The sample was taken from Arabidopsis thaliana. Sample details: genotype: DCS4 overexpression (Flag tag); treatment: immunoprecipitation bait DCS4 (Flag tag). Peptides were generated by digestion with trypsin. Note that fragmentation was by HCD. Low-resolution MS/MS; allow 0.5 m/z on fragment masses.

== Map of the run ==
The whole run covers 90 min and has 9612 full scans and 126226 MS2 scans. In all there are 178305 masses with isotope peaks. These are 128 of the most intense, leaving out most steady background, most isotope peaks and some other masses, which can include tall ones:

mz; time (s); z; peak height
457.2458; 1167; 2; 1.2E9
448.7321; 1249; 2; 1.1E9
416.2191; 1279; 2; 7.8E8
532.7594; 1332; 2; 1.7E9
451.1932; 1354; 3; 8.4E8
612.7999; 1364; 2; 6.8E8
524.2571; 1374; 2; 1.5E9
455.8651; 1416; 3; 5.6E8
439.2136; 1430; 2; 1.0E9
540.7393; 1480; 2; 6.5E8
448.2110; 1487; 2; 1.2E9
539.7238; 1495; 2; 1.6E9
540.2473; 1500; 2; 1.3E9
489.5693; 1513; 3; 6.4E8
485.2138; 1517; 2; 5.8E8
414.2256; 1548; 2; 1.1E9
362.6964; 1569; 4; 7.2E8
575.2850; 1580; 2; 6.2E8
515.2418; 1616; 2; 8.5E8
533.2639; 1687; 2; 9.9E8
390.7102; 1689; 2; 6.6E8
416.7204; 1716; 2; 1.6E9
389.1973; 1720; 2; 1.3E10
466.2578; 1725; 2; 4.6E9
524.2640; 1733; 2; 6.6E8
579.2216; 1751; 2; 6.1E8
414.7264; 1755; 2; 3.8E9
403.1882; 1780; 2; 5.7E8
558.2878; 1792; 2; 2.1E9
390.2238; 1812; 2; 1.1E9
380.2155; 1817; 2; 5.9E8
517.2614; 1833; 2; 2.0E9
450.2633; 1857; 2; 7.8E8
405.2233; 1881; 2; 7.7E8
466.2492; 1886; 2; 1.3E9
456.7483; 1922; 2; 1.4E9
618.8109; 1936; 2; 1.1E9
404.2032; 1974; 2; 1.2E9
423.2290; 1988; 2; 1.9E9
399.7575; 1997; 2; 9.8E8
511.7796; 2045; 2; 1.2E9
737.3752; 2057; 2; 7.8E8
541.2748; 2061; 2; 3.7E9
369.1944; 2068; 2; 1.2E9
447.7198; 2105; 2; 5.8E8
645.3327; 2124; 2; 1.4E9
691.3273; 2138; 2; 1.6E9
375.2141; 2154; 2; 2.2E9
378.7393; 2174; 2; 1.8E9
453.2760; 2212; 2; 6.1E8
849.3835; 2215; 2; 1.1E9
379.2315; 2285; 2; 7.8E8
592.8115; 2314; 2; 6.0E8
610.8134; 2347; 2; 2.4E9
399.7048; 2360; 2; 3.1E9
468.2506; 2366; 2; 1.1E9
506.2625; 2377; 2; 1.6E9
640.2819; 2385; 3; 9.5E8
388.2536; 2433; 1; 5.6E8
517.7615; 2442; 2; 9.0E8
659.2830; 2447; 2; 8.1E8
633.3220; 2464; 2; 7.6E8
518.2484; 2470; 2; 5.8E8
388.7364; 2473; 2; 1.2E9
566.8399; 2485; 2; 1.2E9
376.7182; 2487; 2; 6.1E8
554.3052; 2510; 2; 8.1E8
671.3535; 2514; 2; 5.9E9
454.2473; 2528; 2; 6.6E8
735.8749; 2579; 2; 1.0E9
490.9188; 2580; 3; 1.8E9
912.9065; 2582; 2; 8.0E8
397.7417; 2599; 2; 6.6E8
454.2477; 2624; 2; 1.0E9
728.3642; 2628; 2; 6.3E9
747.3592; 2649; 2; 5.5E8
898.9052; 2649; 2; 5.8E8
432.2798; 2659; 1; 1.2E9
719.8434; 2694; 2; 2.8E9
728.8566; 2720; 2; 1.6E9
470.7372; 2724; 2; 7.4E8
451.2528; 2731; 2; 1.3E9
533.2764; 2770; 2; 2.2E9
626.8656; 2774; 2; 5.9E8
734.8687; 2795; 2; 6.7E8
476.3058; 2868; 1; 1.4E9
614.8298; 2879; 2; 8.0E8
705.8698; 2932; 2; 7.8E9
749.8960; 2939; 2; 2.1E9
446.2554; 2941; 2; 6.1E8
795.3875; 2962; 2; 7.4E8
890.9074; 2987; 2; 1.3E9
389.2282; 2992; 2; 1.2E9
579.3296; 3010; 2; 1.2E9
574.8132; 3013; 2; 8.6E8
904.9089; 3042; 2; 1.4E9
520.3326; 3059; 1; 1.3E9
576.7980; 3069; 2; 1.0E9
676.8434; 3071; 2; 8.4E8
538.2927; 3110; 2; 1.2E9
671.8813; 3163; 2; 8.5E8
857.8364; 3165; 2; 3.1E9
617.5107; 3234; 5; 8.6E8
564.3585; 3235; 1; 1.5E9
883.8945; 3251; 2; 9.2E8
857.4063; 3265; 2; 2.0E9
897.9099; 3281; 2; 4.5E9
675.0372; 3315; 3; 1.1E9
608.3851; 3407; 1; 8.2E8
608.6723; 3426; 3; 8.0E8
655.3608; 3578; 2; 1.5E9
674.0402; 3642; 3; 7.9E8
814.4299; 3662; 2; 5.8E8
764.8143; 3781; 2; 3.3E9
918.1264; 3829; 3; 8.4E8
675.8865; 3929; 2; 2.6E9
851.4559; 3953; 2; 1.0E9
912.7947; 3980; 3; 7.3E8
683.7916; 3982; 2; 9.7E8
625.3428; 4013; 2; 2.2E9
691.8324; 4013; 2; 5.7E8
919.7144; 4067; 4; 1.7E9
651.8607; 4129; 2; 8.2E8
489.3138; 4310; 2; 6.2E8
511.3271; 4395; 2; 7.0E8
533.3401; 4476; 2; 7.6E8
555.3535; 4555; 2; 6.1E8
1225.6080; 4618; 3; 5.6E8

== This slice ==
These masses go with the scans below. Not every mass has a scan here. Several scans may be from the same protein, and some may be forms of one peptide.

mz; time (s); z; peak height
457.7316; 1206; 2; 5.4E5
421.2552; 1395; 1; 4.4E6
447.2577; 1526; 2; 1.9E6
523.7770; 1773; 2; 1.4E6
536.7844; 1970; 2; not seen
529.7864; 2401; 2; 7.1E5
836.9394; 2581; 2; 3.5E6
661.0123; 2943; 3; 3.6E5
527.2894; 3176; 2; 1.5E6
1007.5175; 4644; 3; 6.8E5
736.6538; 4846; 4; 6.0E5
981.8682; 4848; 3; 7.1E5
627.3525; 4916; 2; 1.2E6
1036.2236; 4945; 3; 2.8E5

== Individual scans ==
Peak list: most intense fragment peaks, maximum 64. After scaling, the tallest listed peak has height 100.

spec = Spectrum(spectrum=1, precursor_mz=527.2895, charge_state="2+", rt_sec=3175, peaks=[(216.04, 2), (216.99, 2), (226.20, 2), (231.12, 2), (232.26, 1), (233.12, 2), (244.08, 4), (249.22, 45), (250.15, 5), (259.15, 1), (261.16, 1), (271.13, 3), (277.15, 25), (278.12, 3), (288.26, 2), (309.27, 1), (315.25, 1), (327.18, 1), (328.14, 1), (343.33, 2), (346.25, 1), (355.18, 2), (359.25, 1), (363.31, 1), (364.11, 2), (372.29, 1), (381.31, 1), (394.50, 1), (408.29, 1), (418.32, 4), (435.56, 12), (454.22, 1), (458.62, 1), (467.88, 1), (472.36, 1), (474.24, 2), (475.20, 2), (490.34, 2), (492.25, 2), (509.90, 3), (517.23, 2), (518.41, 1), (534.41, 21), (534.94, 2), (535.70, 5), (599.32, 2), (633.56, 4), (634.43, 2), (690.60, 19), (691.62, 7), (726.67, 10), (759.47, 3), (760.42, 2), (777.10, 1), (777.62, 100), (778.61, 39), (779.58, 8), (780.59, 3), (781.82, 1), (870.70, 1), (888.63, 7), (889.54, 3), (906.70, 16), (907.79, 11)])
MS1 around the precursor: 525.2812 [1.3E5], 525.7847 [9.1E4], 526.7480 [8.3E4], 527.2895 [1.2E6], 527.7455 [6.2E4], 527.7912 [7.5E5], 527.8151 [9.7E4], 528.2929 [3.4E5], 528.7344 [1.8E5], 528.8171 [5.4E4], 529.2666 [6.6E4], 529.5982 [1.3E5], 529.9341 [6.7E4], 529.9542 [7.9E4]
Proposed sequence: FESGVVFLR
P(correct): 99%
Not ruled out: none found
Assigned peaks:
m/z 249.22: a2
m/z 277.15: b2
m/z 288.26: y2
m/z 418.32: y3-NH3
m/z 435.56: y3
m/z 534.41: y4
m/z 633.56: y5
m/z 690.60: y6
m/z 691.62: y6 isotope
m/z 759.47: y7-H2O
m/z 777.62: y7
m/z 778.61: y7 isotope
m/z 888.63: y8-H2O
m/z 906.70: y8
m/z 907.79: y8 isotope

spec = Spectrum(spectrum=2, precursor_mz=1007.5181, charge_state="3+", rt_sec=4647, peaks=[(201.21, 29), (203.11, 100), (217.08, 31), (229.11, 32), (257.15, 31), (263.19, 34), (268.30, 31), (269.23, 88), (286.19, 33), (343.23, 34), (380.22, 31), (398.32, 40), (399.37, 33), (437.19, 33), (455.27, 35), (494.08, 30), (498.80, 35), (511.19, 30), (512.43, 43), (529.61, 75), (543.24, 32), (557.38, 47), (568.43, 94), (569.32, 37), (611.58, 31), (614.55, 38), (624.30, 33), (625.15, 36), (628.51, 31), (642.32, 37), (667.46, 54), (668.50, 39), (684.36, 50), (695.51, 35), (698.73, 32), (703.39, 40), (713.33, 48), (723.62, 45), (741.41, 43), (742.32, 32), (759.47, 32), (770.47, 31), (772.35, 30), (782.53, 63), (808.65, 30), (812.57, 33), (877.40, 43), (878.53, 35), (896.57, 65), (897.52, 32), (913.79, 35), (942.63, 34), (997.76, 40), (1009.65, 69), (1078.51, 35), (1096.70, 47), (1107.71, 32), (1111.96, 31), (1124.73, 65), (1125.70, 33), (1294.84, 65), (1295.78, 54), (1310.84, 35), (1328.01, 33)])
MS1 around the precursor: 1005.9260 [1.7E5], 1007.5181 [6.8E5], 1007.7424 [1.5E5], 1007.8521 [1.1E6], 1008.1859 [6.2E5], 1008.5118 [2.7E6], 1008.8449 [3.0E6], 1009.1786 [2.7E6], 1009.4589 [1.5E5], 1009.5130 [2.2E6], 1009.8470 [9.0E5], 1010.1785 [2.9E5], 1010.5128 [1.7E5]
Proposed sequence: AIGTEGLVAGQVVDISSEGLDLNDVGLEHL
P(correct): 99%
Not ruled out: none found
Assigned peaks:
m/z 269.23: y2
m/z 343.23: b4
m/z 398.32: y3
m/z 568.43: y5
m/z 569.32: y5 isotope
m/z 667.46: y6
m/z 782.53: y7
m/z 812.57: b9
m/z 896.57: y8
m/z 897.52: y8 isotope
m/z 913.79: y17 2+
m/z 997.76: b21-H2O 2+ or b11
m/z 1009.65: y9
m/z 1096.70: b12
m/z 1124.73: y10
m/z 1125.70: y10 isotope
m/z 1294.84: y12
m/z 1295.78: y12 isotope
m/z 1310.84: b14

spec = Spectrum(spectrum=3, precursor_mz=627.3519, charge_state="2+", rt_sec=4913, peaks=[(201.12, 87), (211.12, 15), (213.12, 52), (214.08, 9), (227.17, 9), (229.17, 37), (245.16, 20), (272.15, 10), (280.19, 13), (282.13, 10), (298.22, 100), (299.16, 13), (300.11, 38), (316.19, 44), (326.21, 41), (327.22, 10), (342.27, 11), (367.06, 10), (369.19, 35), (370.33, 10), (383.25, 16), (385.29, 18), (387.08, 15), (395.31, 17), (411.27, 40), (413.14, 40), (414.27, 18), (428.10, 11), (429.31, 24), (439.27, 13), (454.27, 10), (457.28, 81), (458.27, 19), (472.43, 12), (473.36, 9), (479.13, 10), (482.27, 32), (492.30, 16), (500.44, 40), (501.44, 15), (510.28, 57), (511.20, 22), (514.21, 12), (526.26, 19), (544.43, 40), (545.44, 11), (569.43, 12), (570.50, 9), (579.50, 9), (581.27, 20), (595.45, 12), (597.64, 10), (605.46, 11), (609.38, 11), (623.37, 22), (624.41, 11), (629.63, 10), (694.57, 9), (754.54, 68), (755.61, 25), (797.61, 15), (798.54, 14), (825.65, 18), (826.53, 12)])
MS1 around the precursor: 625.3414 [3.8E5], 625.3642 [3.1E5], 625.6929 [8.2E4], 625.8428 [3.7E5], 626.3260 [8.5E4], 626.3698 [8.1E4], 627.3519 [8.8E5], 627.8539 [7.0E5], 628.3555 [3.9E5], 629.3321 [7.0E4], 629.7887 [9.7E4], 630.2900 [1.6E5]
Proposed sequence: DLSLAPLSPDLL
P(correct): 99%
Not ruled out: none found
Assigned peaks:
m/z 201.12: a2
m/z 211.12: b2-H2O
m/z 229.17: b2
m/z 245.16: y2
m/z 298.22: b3-H2O
m/z 316.19: b3
m/z 342.27: y3-H2O
m/z 411.27: b4-H2O
m/z 429.31: b4
m/z 439.27: y4-H2O
m/z 457.28: y4
m/z 458.27: y4 isotope
m/z 472.43: a5
m/z 482.27: b5-H2O
m/z 500.44: b5
m/z 501.44: b5 isotope
m/z 544.43: y5
m/z 545.44: y5 isotope
m/z 754.54: y7
m/z 755.61: y7 isotope
m/z 825.65: y8
m/z 826.53: y8 isotope

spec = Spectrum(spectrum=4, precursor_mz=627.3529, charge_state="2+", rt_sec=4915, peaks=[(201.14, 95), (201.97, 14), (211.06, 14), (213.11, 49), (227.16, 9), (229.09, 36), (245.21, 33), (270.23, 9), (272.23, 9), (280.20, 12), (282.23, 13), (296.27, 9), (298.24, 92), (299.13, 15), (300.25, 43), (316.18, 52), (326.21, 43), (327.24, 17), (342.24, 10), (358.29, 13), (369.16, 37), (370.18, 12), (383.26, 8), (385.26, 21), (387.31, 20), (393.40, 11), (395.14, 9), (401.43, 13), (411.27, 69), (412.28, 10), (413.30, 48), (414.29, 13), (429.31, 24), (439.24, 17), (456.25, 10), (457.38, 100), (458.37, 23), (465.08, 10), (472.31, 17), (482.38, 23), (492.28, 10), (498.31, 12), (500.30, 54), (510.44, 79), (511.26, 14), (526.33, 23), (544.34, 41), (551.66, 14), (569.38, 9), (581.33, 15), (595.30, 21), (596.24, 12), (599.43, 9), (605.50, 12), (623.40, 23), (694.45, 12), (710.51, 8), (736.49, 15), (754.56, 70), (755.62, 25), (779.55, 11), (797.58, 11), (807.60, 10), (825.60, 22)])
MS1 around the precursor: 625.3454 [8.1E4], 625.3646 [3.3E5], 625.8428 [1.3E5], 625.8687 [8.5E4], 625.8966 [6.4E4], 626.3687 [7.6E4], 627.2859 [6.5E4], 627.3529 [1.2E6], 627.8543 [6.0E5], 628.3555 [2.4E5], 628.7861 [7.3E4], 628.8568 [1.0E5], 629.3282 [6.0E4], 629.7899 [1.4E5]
Same precursor as scan 3 and at about the same time. The peaks in common include scan 3's b3, b4, b5, y2, y4, y5, y7 and y8.
Proposed sequence: DLSLAPLSPDLL
P(correct): 99%
Not ruled out: none found
Assigned peaks:
m/z 201.14: a2
m/z 211.06: b2-H2O
m/z 227.16: y2-H2O
m/z 229.09: b2
m/z 245.21: y2
m/z 298.24: b3-H2O
m/z 316.18: b3
m/z 342.24: y3-H2O
m/z 411.27: b4-H2O
m/z 412.28: b4-H2O isotope
m/z 429.31: b4
m/z 457.38: y4
m/z 458.37: y4 isotope
m/z 472.31: a5
m/z 482.38: b5-H2O
m/z 500.30: b5
m/z 526.33: y5-H2O
m/z 544.34: y5
m/z 710.51: b7
m/z 736.49: y7-H2O
m/z 754.56: y7
m/z 755.62: y7 isotope
m/z 779.55: b8-H2O
m/z 825.60: y8

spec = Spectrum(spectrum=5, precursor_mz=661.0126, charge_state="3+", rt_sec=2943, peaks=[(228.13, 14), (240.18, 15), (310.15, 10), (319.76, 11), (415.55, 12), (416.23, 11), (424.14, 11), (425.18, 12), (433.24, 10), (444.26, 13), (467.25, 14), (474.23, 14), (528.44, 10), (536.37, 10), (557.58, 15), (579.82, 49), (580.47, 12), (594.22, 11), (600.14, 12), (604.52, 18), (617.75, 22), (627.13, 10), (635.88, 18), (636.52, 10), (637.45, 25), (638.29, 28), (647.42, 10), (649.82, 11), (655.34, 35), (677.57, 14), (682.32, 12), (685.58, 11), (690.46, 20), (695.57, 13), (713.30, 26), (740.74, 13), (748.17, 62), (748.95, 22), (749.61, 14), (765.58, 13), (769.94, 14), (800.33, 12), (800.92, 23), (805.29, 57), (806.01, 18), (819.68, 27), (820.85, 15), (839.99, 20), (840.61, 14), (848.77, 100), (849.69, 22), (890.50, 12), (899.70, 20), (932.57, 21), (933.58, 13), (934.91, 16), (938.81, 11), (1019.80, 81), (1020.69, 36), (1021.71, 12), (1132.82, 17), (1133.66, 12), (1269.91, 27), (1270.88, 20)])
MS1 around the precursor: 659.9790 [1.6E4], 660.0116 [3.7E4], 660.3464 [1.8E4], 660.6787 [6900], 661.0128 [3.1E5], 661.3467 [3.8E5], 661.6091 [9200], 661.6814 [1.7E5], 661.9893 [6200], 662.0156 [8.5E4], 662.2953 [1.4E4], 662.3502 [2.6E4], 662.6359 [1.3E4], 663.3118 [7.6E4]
Proposed sequence: LATPTEVHLSLESEEAVR
P(correct): 99%
Not ruled out: none found
Assigned peaks:
m/z 655.34: precursor-H2O 3+
m/z 690.46: y6
m/z 749.61: y13 2+
m/z 800.33: y14 2+
m/z 819.68: y7
m/z 820.85: y7 isotope
m/z 848.77: y15 2+
m/z 932.57: y8
m/z 933.58: y8 isotope
m/z 934.91: y17 2+
m/z 1019.80: y9
m/z 1020.69: y9 isotope
m/z 1132.82: y10
m/z 1133.66: y10 isotope
m/z 1269.91: y11
m/z 1270.88: y11 isotope

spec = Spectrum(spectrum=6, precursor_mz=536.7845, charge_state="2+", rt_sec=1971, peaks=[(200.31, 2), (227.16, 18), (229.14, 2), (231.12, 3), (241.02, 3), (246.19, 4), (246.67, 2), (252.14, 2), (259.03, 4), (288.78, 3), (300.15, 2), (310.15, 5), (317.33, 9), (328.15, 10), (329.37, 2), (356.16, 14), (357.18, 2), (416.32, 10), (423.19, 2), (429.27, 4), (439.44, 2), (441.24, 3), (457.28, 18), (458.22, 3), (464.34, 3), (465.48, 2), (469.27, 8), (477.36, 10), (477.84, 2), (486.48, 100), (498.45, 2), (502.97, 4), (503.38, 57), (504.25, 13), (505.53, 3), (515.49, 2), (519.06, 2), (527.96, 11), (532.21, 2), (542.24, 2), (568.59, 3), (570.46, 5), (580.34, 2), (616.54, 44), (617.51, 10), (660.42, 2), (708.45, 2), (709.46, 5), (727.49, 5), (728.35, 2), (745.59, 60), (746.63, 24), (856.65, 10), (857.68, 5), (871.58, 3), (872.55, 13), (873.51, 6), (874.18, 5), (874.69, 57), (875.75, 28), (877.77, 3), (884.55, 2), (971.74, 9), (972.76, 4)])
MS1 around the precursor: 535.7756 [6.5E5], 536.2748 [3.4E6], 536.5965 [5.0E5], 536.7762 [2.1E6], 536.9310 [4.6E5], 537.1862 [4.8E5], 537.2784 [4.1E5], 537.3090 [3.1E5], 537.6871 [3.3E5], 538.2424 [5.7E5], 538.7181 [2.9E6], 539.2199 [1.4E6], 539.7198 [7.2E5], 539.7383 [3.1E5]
Proposed sequence: TPEEISVAAR
P(correct): 99%
Not ruled out: none found
Assigned peaks:
m/z 246.19: y2
m/z 310.15: b3-H2O
m/z 317.33: y3
m/z 328.15: b3
m/z 416.32: y4
m/z 429.27: a4
m/z 457.28: b4
m/z 458.22: b4 isotope
m/z 477.36: y9-H2O 2+
m/z 486.48: y9 2+
m/z 503.38: y5
m/z 504.25: y5 isotope
m/z 527.96: precursor-H2O 2+
m/z 570.46: b5
m/z 616.54: y6
m/z 617.51: y6 isotope
m/z 727.49: y7-H2O
m/z 728.35: y7-H2O isotope
m/z 745.59: y7
m/z 746.63: y7 isotope
m/z 856.65: y8-H2O
m/z 874.69: y8
m/z 875.75: y8 isotope
m/z 971.74: y9
m/z 972.76: y9 isotope

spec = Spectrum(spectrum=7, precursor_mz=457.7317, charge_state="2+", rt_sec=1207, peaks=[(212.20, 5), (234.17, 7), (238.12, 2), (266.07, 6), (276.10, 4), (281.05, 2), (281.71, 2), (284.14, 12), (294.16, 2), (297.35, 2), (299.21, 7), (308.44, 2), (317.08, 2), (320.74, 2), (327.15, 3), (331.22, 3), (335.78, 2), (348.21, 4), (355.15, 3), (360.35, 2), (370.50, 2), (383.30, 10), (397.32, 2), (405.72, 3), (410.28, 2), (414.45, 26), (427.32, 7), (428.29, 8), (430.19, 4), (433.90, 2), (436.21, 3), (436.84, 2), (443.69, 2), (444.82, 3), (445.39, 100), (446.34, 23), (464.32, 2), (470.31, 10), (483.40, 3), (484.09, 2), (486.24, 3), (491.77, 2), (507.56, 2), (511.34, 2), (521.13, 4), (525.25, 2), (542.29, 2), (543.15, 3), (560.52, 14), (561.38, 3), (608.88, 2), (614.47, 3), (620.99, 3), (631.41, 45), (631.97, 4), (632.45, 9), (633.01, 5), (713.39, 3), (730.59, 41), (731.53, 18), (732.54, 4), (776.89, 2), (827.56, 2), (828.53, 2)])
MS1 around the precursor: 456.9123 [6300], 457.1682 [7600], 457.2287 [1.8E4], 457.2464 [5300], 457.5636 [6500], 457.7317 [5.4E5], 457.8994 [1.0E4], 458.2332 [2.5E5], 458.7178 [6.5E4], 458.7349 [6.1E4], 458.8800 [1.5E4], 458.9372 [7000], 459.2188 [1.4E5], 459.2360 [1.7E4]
Proposed sequence: SPVADPNSK
P(correct): 99%
Not ruled out: none found
Assigned peaks:
m/z 234.17: y2
m/z 284.14: b3
m/z 331.22: y3-NH3
m/z 348.21: y3
m/z 355.15: b4
m/z 414.45: y8 2+
m/z 427.32: y4-H2O
m/z 428.29: y4-NH3
m/z 445.39: y4
m/z 446.34: y4 isotope
m/z 470.31: b5
m/z 560.52: y5
m/z 561.38: y5 isotope
m/z 631.41: y6
m/z 713.39: y7-NH3
m/z 730.59: y7
m/z 731.53: y7 isotope
m/z 827.56: y8

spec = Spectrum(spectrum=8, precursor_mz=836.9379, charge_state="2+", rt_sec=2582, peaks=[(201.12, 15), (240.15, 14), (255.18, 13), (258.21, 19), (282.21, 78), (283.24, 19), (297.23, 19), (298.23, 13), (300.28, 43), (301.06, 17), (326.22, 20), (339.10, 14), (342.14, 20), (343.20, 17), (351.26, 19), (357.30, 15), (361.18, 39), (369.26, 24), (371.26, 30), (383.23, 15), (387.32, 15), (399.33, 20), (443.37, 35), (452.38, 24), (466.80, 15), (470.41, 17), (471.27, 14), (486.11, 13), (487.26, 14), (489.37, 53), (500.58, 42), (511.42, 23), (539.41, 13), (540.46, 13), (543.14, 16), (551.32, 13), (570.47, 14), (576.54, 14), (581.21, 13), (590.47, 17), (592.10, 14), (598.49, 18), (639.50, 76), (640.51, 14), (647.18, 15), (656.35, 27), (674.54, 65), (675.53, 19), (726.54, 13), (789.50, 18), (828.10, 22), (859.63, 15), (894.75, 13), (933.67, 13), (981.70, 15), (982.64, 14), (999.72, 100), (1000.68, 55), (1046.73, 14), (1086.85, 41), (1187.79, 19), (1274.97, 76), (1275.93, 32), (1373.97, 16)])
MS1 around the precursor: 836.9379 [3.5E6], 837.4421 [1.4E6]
Proposed sequence: VSLVSTSPIDGQKPGTS
P(correct): 99%
Not ruled out: none found
Assigned peaks:
m/z 282.21: b3-H2O
m/z 300.28: b3
m/z 361.18: y4
m/z 399.33: b4
m/z 489.37: y5
m/z 500.58: y10 2+
m/z 674.54: y7 or b7
m/z 789.50: y8
m/z 828.10: precursor-H2O 2+
m/z 981.70: b10-H2O or y10-H2O
m/z 999.72: y10
m/z 1000.68: y10 isotope
m/z 1086.85: y11
m/z 1187.79: y12
m/z 1274.97: y13
m/z 1275.93: y13 isotope
m/z 1373.97: y14

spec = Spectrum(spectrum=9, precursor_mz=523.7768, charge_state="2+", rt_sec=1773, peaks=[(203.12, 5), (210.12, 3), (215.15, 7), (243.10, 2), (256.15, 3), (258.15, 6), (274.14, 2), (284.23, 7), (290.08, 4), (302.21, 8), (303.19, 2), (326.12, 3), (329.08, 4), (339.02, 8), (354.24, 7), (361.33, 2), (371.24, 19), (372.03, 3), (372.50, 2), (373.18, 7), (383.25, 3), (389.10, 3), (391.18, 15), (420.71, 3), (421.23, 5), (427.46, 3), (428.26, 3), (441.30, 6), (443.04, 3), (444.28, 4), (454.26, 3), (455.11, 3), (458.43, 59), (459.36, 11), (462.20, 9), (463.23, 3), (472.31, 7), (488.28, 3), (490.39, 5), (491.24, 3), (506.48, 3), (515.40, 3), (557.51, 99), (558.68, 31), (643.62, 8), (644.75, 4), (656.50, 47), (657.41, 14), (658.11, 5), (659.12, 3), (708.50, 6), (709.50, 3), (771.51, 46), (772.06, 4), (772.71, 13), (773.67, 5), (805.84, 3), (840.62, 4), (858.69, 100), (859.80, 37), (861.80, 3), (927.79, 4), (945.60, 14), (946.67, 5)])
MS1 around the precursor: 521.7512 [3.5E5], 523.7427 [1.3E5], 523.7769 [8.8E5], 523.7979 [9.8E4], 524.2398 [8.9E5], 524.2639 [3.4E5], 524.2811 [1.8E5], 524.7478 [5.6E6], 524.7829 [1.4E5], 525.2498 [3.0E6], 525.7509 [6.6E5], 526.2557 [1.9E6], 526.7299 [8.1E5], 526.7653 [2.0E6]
Proposed sequence: TSSDVVSPVR
P(correct): 99%
Not ruled out: none found
Assigned peaks:
m/z 258.15: b3-H2O
m/z 274.14: y2
m/z 371.24: y3
m/z 373.18: b4-H2O
m/z 391.18: b4
m/z 441.30: y4-NH3
m/z 458.43: y4
m/z 459.36: y4 isotope
m/z 462.20: a5
m/z 472.31: b5-H2O
m/z 490.39: b5
m/z 557.51: y5
m/z 558.68: y5 isotope
m/z 656.50: y6
m/z 657.41: y6 isotope
m/z 771.51: y7
m/z 840.62: y8-H2O
m/z 858.69: y8
m/z 859.80: y8 isotope
m/z 945.60: y9
m/z 946.67: y9 isotope

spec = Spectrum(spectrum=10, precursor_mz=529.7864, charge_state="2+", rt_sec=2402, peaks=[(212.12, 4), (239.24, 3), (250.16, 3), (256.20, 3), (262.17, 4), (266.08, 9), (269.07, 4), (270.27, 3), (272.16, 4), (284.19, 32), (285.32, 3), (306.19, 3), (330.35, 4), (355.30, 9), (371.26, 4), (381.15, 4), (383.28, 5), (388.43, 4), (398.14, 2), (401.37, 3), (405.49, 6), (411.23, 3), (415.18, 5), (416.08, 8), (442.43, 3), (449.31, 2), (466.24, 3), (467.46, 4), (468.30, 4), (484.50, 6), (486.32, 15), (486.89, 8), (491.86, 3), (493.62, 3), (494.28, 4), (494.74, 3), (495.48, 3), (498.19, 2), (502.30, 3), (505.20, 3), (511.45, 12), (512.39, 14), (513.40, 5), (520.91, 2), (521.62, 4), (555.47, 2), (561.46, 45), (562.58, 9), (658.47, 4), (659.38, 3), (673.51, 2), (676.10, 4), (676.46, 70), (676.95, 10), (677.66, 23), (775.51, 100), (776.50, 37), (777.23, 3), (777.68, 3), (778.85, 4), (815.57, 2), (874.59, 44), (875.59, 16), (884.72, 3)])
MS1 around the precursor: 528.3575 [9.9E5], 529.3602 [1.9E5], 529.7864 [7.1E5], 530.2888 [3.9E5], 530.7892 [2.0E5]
Proposed sequence: SPVVDGVVMR
P(correct): 99%
Not ruled out: none found
Assigned peaks:
m/z 256.20: a3
m/z 284.19: b3
m/z 306.19: y2
m/z 355.30: a4
m/z 383.28: b4
m/z 486.32: y4-H2O or y9 2+
m/z 555.47: b6
m/z 561.46: y5
m/z 562.58: y5 isotope
m/z 658.47: y6-H2O
m/z 676.46: y6
m/z 775.51: y7
m/z 776.50: y7 isotope
m/z 874.59: y8
m/z 875.59: y8 isotope

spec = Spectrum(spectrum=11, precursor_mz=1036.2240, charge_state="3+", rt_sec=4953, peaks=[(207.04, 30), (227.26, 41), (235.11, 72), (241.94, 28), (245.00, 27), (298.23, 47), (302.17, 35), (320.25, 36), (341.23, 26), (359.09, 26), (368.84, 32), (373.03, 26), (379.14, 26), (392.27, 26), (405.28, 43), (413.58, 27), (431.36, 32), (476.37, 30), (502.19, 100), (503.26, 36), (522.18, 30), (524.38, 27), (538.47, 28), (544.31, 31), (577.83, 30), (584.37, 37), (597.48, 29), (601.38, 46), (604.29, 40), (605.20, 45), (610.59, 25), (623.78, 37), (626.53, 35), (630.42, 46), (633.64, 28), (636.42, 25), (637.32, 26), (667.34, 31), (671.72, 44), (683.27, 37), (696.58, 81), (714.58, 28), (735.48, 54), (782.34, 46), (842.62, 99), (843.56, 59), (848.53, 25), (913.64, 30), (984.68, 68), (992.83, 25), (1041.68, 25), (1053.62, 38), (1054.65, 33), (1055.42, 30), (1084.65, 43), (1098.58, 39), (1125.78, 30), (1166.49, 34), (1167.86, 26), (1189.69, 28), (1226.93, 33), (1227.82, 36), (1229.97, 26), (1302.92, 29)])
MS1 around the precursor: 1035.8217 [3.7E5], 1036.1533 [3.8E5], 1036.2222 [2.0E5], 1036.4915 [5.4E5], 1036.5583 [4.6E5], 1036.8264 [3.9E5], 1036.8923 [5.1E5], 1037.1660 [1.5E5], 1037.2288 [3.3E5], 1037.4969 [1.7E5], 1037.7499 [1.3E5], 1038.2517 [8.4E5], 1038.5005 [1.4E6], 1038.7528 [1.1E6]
Proposed sequence: YAIGVPEPLSVFVDTYETGLIPDKEILK
P(correct): 90%
Not ruled out: none found
Assigned peaks:
m/z 207.04: a2
m/z 235.11: b2
m/z 320.25: a3
m/z 405.28: b4
m/z 601.38: b6
m/z 630.42: y5
m/z 637.32: b12 2+
m/z 735.48: b14-H2O 2+
m/z 842.62: y7
m/z 843.56: y7 isotope
m/z 1125.78: y10
m/z 1226.93: y11

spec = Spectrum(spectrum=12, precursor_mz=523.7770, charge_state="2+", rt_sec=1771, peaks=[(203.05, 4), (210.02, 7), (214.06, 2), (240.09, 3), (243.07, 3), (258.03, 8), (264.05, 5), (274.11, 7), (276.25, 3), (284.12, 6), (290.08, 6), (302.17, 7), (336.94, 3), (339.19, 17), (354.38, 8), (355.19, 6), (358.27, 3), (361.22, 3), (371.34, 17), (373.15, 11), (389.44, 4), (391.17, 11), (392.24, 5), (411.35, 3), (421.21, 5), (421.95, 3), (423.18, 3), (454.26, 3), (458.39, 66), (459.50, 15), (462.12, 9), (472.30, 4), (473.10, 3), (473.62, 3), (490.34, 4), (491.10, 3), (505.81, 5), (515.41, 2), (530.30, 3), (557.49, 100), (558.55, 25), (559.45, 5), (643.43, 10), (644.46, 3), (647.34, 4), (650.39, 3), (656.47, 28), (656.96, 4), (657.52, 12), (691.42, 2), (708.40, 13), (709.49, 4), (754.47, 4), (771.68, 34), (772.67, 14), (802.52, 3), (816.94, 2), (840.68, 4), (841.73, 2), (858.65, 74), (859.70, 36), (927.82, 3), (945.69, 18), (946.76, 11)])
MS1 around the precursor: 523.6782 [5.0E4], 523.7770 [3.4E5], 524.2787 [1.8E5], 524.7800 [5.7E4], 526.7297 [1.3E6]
The same precursor as scan 9 and at about the same time. Shared peaks include that scan's b5, y3, y4, y5, y6, y7, y8 and y9.
Proposed sequence: TSSDVVSPVR
P(correct): 99%
Not ruled out: none found
Assigned peaks:
m/z 276.25: b3
m/z 354.38: y3-NH3
m/z 371.34: y3
m/z 373.15: b4-H2O
m/z 391.17: b4
m/z 458.39: y4
m/z 459.50: y4 isotope
m/z 472.30: b5-H2O
m/z 490.34: b5
m/z 557.49: y5
m/z 558.55: y5 isotope
m/z 656.47: y6
m/z 754.47: y7-NH3
m/z 771.68: y7
m/z 772.67: y7 isotope
m/z 858.65: y8
m/z 859.70: y8 isotope
m/z 945.69: y9
m/z 946.76: y9 isotope

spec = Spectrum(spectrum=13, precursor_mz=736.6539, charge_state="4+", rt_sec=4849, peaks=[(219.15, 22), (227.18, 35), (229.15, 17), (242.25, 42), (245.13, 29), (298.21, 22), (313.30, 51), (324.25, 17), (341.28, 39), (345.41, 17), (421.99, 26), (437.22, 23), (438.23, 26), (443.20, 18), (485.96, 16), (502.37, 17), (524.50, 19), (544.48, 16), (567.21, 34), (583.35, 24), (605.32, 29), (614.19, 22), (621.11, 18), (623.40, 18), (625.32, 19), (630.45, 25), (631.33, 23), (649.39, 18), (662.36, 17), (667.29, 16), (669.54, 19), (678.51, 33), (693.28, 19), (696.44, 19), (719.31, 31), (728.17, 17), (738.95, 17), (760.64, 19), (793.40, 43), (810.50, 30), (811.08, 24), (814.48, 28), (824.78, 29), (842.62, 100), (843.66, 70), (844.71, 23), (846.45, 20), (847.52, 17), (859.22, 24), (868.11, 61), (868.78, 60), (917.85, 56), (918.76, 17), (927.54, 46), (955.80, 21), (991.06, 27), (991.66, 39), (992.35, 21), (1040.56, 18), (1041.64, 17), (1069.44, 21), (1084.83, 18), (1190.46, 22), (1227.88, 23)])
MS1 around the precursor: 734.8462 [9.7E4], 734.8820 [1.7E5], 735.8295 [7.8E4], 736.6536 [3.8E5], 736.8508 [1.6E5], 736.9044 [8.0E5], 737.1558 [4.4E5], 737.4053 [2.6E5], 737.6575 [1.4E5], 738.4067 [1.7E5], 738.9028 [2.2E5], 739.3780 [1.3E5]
Relative to scan 11, this peptide measures about 163.06 Da lighter. Shared peaks include scan 11's y5 and y7. Shifted by that mass: that scan's b6 to 438.23 (b5 here).
Proposed sequence: AIGVPEPLSVFVDTYETGLIPDKEILK
P(correct): 99%
Not ruled out: none found
Assigned peaks:
m/z 242.25: b3 or y2-H2O
m/z 341.28: b4
m/z 421.99: y7 2+
m/z 438.23: b5
m/z 502.37: y4
m/z 567.21: b6
m/z 614.19: y11 2+
m/z 630.45: y5
m/z 678.51: y12 2+
m/z 793.40: y21 3+
m/z 810.50: y14 2+
m/z 842.62: y7
m/z 843.66: y7 isotope
m/z 846.45: b9-H2O
m/z 868.11: y15 2+
m/z 917.85: y16 2+
m/z 955.80: y8
m/z 991.06: y17 2+
m/z 1040.56: y18 2+

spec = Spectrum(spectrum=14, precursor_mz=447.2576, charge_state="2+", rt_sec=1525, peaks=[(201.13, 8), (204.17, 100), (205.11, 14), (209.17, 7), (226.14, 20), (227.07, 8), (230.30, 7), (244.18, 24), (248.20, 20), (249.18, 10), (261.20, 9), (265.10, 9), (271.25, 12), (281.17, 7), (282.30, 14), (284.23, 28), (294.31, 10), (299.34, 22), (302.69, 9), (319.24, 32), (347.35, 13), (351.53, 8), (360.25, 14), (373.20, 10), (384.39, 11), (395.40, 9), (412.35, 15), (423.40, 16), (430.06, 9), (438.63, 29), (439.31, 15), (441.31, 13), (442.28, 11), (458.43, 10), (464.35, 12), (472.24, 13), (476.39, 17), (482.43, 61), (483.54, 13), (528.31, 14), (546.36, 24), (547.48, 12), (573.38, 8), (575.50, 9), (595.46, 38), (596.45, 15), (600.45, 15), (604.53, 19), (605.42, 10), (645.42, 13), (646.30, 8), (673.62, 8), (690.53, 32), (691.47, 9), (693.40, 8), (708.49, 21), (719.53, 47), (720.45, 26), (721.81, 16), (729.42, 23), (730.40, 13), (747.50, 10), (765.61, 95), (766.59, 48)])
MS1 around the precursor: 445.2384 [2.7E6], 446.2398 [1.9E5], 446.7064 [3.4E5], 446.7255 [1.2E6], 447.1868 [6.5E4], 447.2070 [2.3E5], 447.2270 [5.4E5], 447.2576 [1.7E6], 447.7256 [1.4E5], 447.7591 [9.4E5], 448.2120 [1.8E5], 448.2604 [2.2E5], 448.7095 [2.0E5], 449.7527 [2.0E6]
Proposed sequence: KGIIYDGK
P(correct): 99%
Not ruled out: none found
Assigned peaks:
m/z 204.17: y2
m/z 271.25: a3
m/z 281.17: b3-H2O
m/z 282.30: b3-NH3
m/z 299.34: b3
m/z 319.24: y3
m/z 395.40: b4-NH3
m/z 412.35: b4
m/z 438.63: precursor-H2O 2+
m/z 464.35: y4-H2O
m/z 482.43: y4
m/z 483.54: y4 isotope
m/z 575.50: b5
m/z 595.46: y5
m/z 596.45: y5 isotope
m/z 690.53: b6
m/z 708.49: y6
m/z 747.50: b7
m/z 765.61: y7
m/z 766.59: y7 isotope

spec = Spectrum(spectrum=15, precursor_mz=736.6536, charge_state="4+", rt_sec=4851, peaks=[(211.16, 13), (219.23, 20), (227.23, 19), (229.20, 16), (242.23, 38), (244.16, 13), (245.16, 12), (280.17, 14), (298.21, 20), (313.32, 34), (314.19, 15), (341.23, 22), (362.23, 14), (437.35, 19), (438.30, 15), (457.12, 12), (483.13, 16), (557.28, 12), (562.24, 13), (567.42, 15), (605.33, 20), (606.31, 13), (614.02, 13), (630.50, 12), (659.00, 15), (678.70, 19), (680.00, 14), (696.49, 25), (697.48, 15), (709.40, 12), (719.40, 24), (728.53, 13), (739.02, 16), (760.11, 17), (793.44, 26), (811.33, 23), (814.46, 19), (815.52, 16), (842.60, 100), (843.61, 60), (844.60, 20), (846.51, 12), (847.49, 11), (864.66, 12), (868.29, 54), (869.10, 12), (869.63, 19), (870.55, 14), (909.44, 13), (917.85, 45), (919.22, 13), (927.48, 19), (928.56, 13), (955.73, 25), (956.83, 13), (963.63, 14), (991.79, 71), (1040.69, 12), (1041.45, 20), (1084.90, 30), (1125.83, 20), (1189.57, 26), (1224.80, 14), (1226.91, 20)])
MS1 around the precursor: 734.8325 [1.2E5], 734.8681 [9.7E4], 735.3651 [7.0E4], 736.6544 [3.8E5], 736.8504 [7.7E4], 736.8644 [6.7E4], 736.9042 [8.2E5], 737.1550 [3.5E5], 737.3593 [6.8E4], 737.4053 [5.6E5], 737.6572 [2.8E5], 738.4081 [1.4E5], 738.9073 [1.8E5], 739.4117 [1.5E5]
The same precursor as scan 13 and at about the same time. Shared peaks include that scan's y5, y7, y8, y11 2+, y12 2+, y15 2+, y16 2+ and y18 2+.
Proposed sequence: AIGVPEPLSVFVDTYETGLIPDKEILK
P(correct): 99%
Not ruled out: none found
Assigned peaks:
m/z 242.23: b3
m/z 313.32: a4
m/z 341.23: b4
m/z 567.42: b6
m/z 614.02: y11 2+
m/z 630.50: y5
m/z 678.70: y12 2+
m/z 728.53: y6-NH3
m/z 760.11: y13 2+
m/z 842.60: y7
m/z 843.61: y7 isotope
m/z 864.66: b9
m/z 868.29: y15 2+
m/z 917.85: y16 2+
m/z 955.73: y8
m/z 956.83: y8 isotope
m/z 963.63: b10
m/z 1040.69: y18 2+
m/z 1125.83: y10
m/z 1189.57: y21 2+
m/z 1226.91: y11

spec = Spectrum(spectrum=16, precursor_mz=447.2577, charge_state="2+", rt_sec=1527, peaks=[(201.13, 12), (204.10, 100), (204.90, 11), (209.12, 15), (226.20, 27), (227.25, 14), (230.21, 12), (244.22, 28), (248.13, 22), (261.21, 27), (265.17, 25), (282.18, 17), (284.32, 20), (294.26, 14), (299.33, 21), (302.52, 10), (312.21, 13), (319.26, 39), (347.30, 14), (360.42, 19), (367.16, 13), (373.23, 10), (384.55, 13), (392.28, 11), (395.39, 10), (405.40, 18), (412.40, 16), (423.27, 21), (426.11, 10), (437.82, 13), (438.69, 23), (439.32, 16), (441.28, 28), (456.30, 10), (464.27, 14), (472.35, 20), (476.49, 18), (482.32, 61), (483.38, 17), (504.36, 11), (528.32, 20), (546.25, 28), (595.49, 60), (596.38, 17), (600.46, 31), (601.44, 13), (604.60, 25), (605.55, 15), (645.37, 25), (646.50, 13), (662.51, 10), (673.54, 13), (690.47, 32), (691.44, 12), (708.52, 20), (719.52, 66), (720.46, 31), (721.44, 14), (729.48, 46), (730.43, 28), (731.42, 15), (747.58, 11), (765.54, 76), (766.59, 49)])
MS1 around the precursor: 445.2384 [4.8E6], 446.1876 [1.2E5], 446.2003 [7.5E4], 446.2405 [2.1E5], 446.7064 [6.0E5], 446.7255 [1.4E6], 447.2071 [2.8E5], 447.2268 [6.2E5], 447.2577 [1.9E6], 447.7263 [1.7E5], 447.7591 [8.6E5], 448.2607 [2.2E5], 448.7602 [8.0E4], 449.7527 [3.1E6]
The same precursor as scan 14 and at about the same time. Recurring here: scan 14's b6, b7, y2, y3, y4, y5, y6 and y7.
Proposed sequence: KGIIYDGK
P(correct): 99%
Not ruled out: none found
Assigned peaks:
m/z 204.10: y2
m/z 282.18: b3-NH3
m/z 299.33: b3
m/z 319.26: y3
m/z 395.39: b4-NH3
m/z 412.40: b4
m/z 464.27: y4-H2O
m/z 482.32: y4
m/z 483.38: y4 isotope
m/z 595.49: y5
m/z 596.38: y5 isotope
m/z 690.47: b6
m/z 708.52: y6
m/z 729.48: b7-H2O
m/z 747.58: b7
m/z 765.54: y7

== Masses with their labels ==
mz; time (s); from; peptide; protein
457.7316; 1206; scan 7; SPVADPNSK; FGGY carbohydrate kinase domain-containing protein (A0A5S9XZF4)
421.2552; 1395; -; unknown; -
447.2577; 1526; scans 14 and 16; KGIIYDGK; AIP1-2
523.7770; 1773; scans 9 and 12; TSSDVVSPVR; GGPPS1
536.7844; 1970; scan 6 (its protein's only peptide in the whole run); TPEEISVAAR; PSD (rests on one peptide)
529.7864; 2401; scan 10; SPVVDGVVMR; VIP1 (or a close relative)
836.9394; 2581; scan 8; VSLVSTSPIDGQKPGTS; At1g70730
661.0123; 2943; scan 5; LATPTEVHLSLESEEAVR; RPP13
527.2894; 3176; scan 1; FESGVVFLR; AIP1-2
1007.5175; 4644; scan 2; AIGTEGLVAGQVVDISSEGLDLNDVGLEHL; GGPPS1
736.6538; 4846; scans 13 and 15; AIGVPEPLSVFVDTYETGLIPDKEILK; SAM1
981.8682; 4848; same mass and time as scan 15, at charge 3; AIGVPEPLSVFVDTYETGLIPDKEILK; SAM1
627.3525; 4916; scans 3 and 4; DLSLAPLSPDLL; AIP1-2
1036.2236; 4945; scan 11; YAIGVPEPLSVFVDTYETGLIPDKEILK; SAM1

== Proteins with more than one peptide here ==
- Scans 1, 3, 4, 14 and 16: 3 peptides of Actin-interacting protein 1-2 (AIP1-2, Q9LV35). These scans cover residues 210-217, 413-424 and 428-436 of its 609 residues.
- Scans 2, 9 and 12: 2 peptides of Heterodimeric geranylgeranyl pyrophosphate synthase large subunit 1, chloroplastic (GGPPS1, P34802). These scans cover residues 200-209 and 220-249 of its 371 residues.
- Scans 11, 13 and 15: 2 peptides of S-adenosylmethionine synthase 1 (SAM1, P23686). These scans cover residues 308-335 of its 393 residues.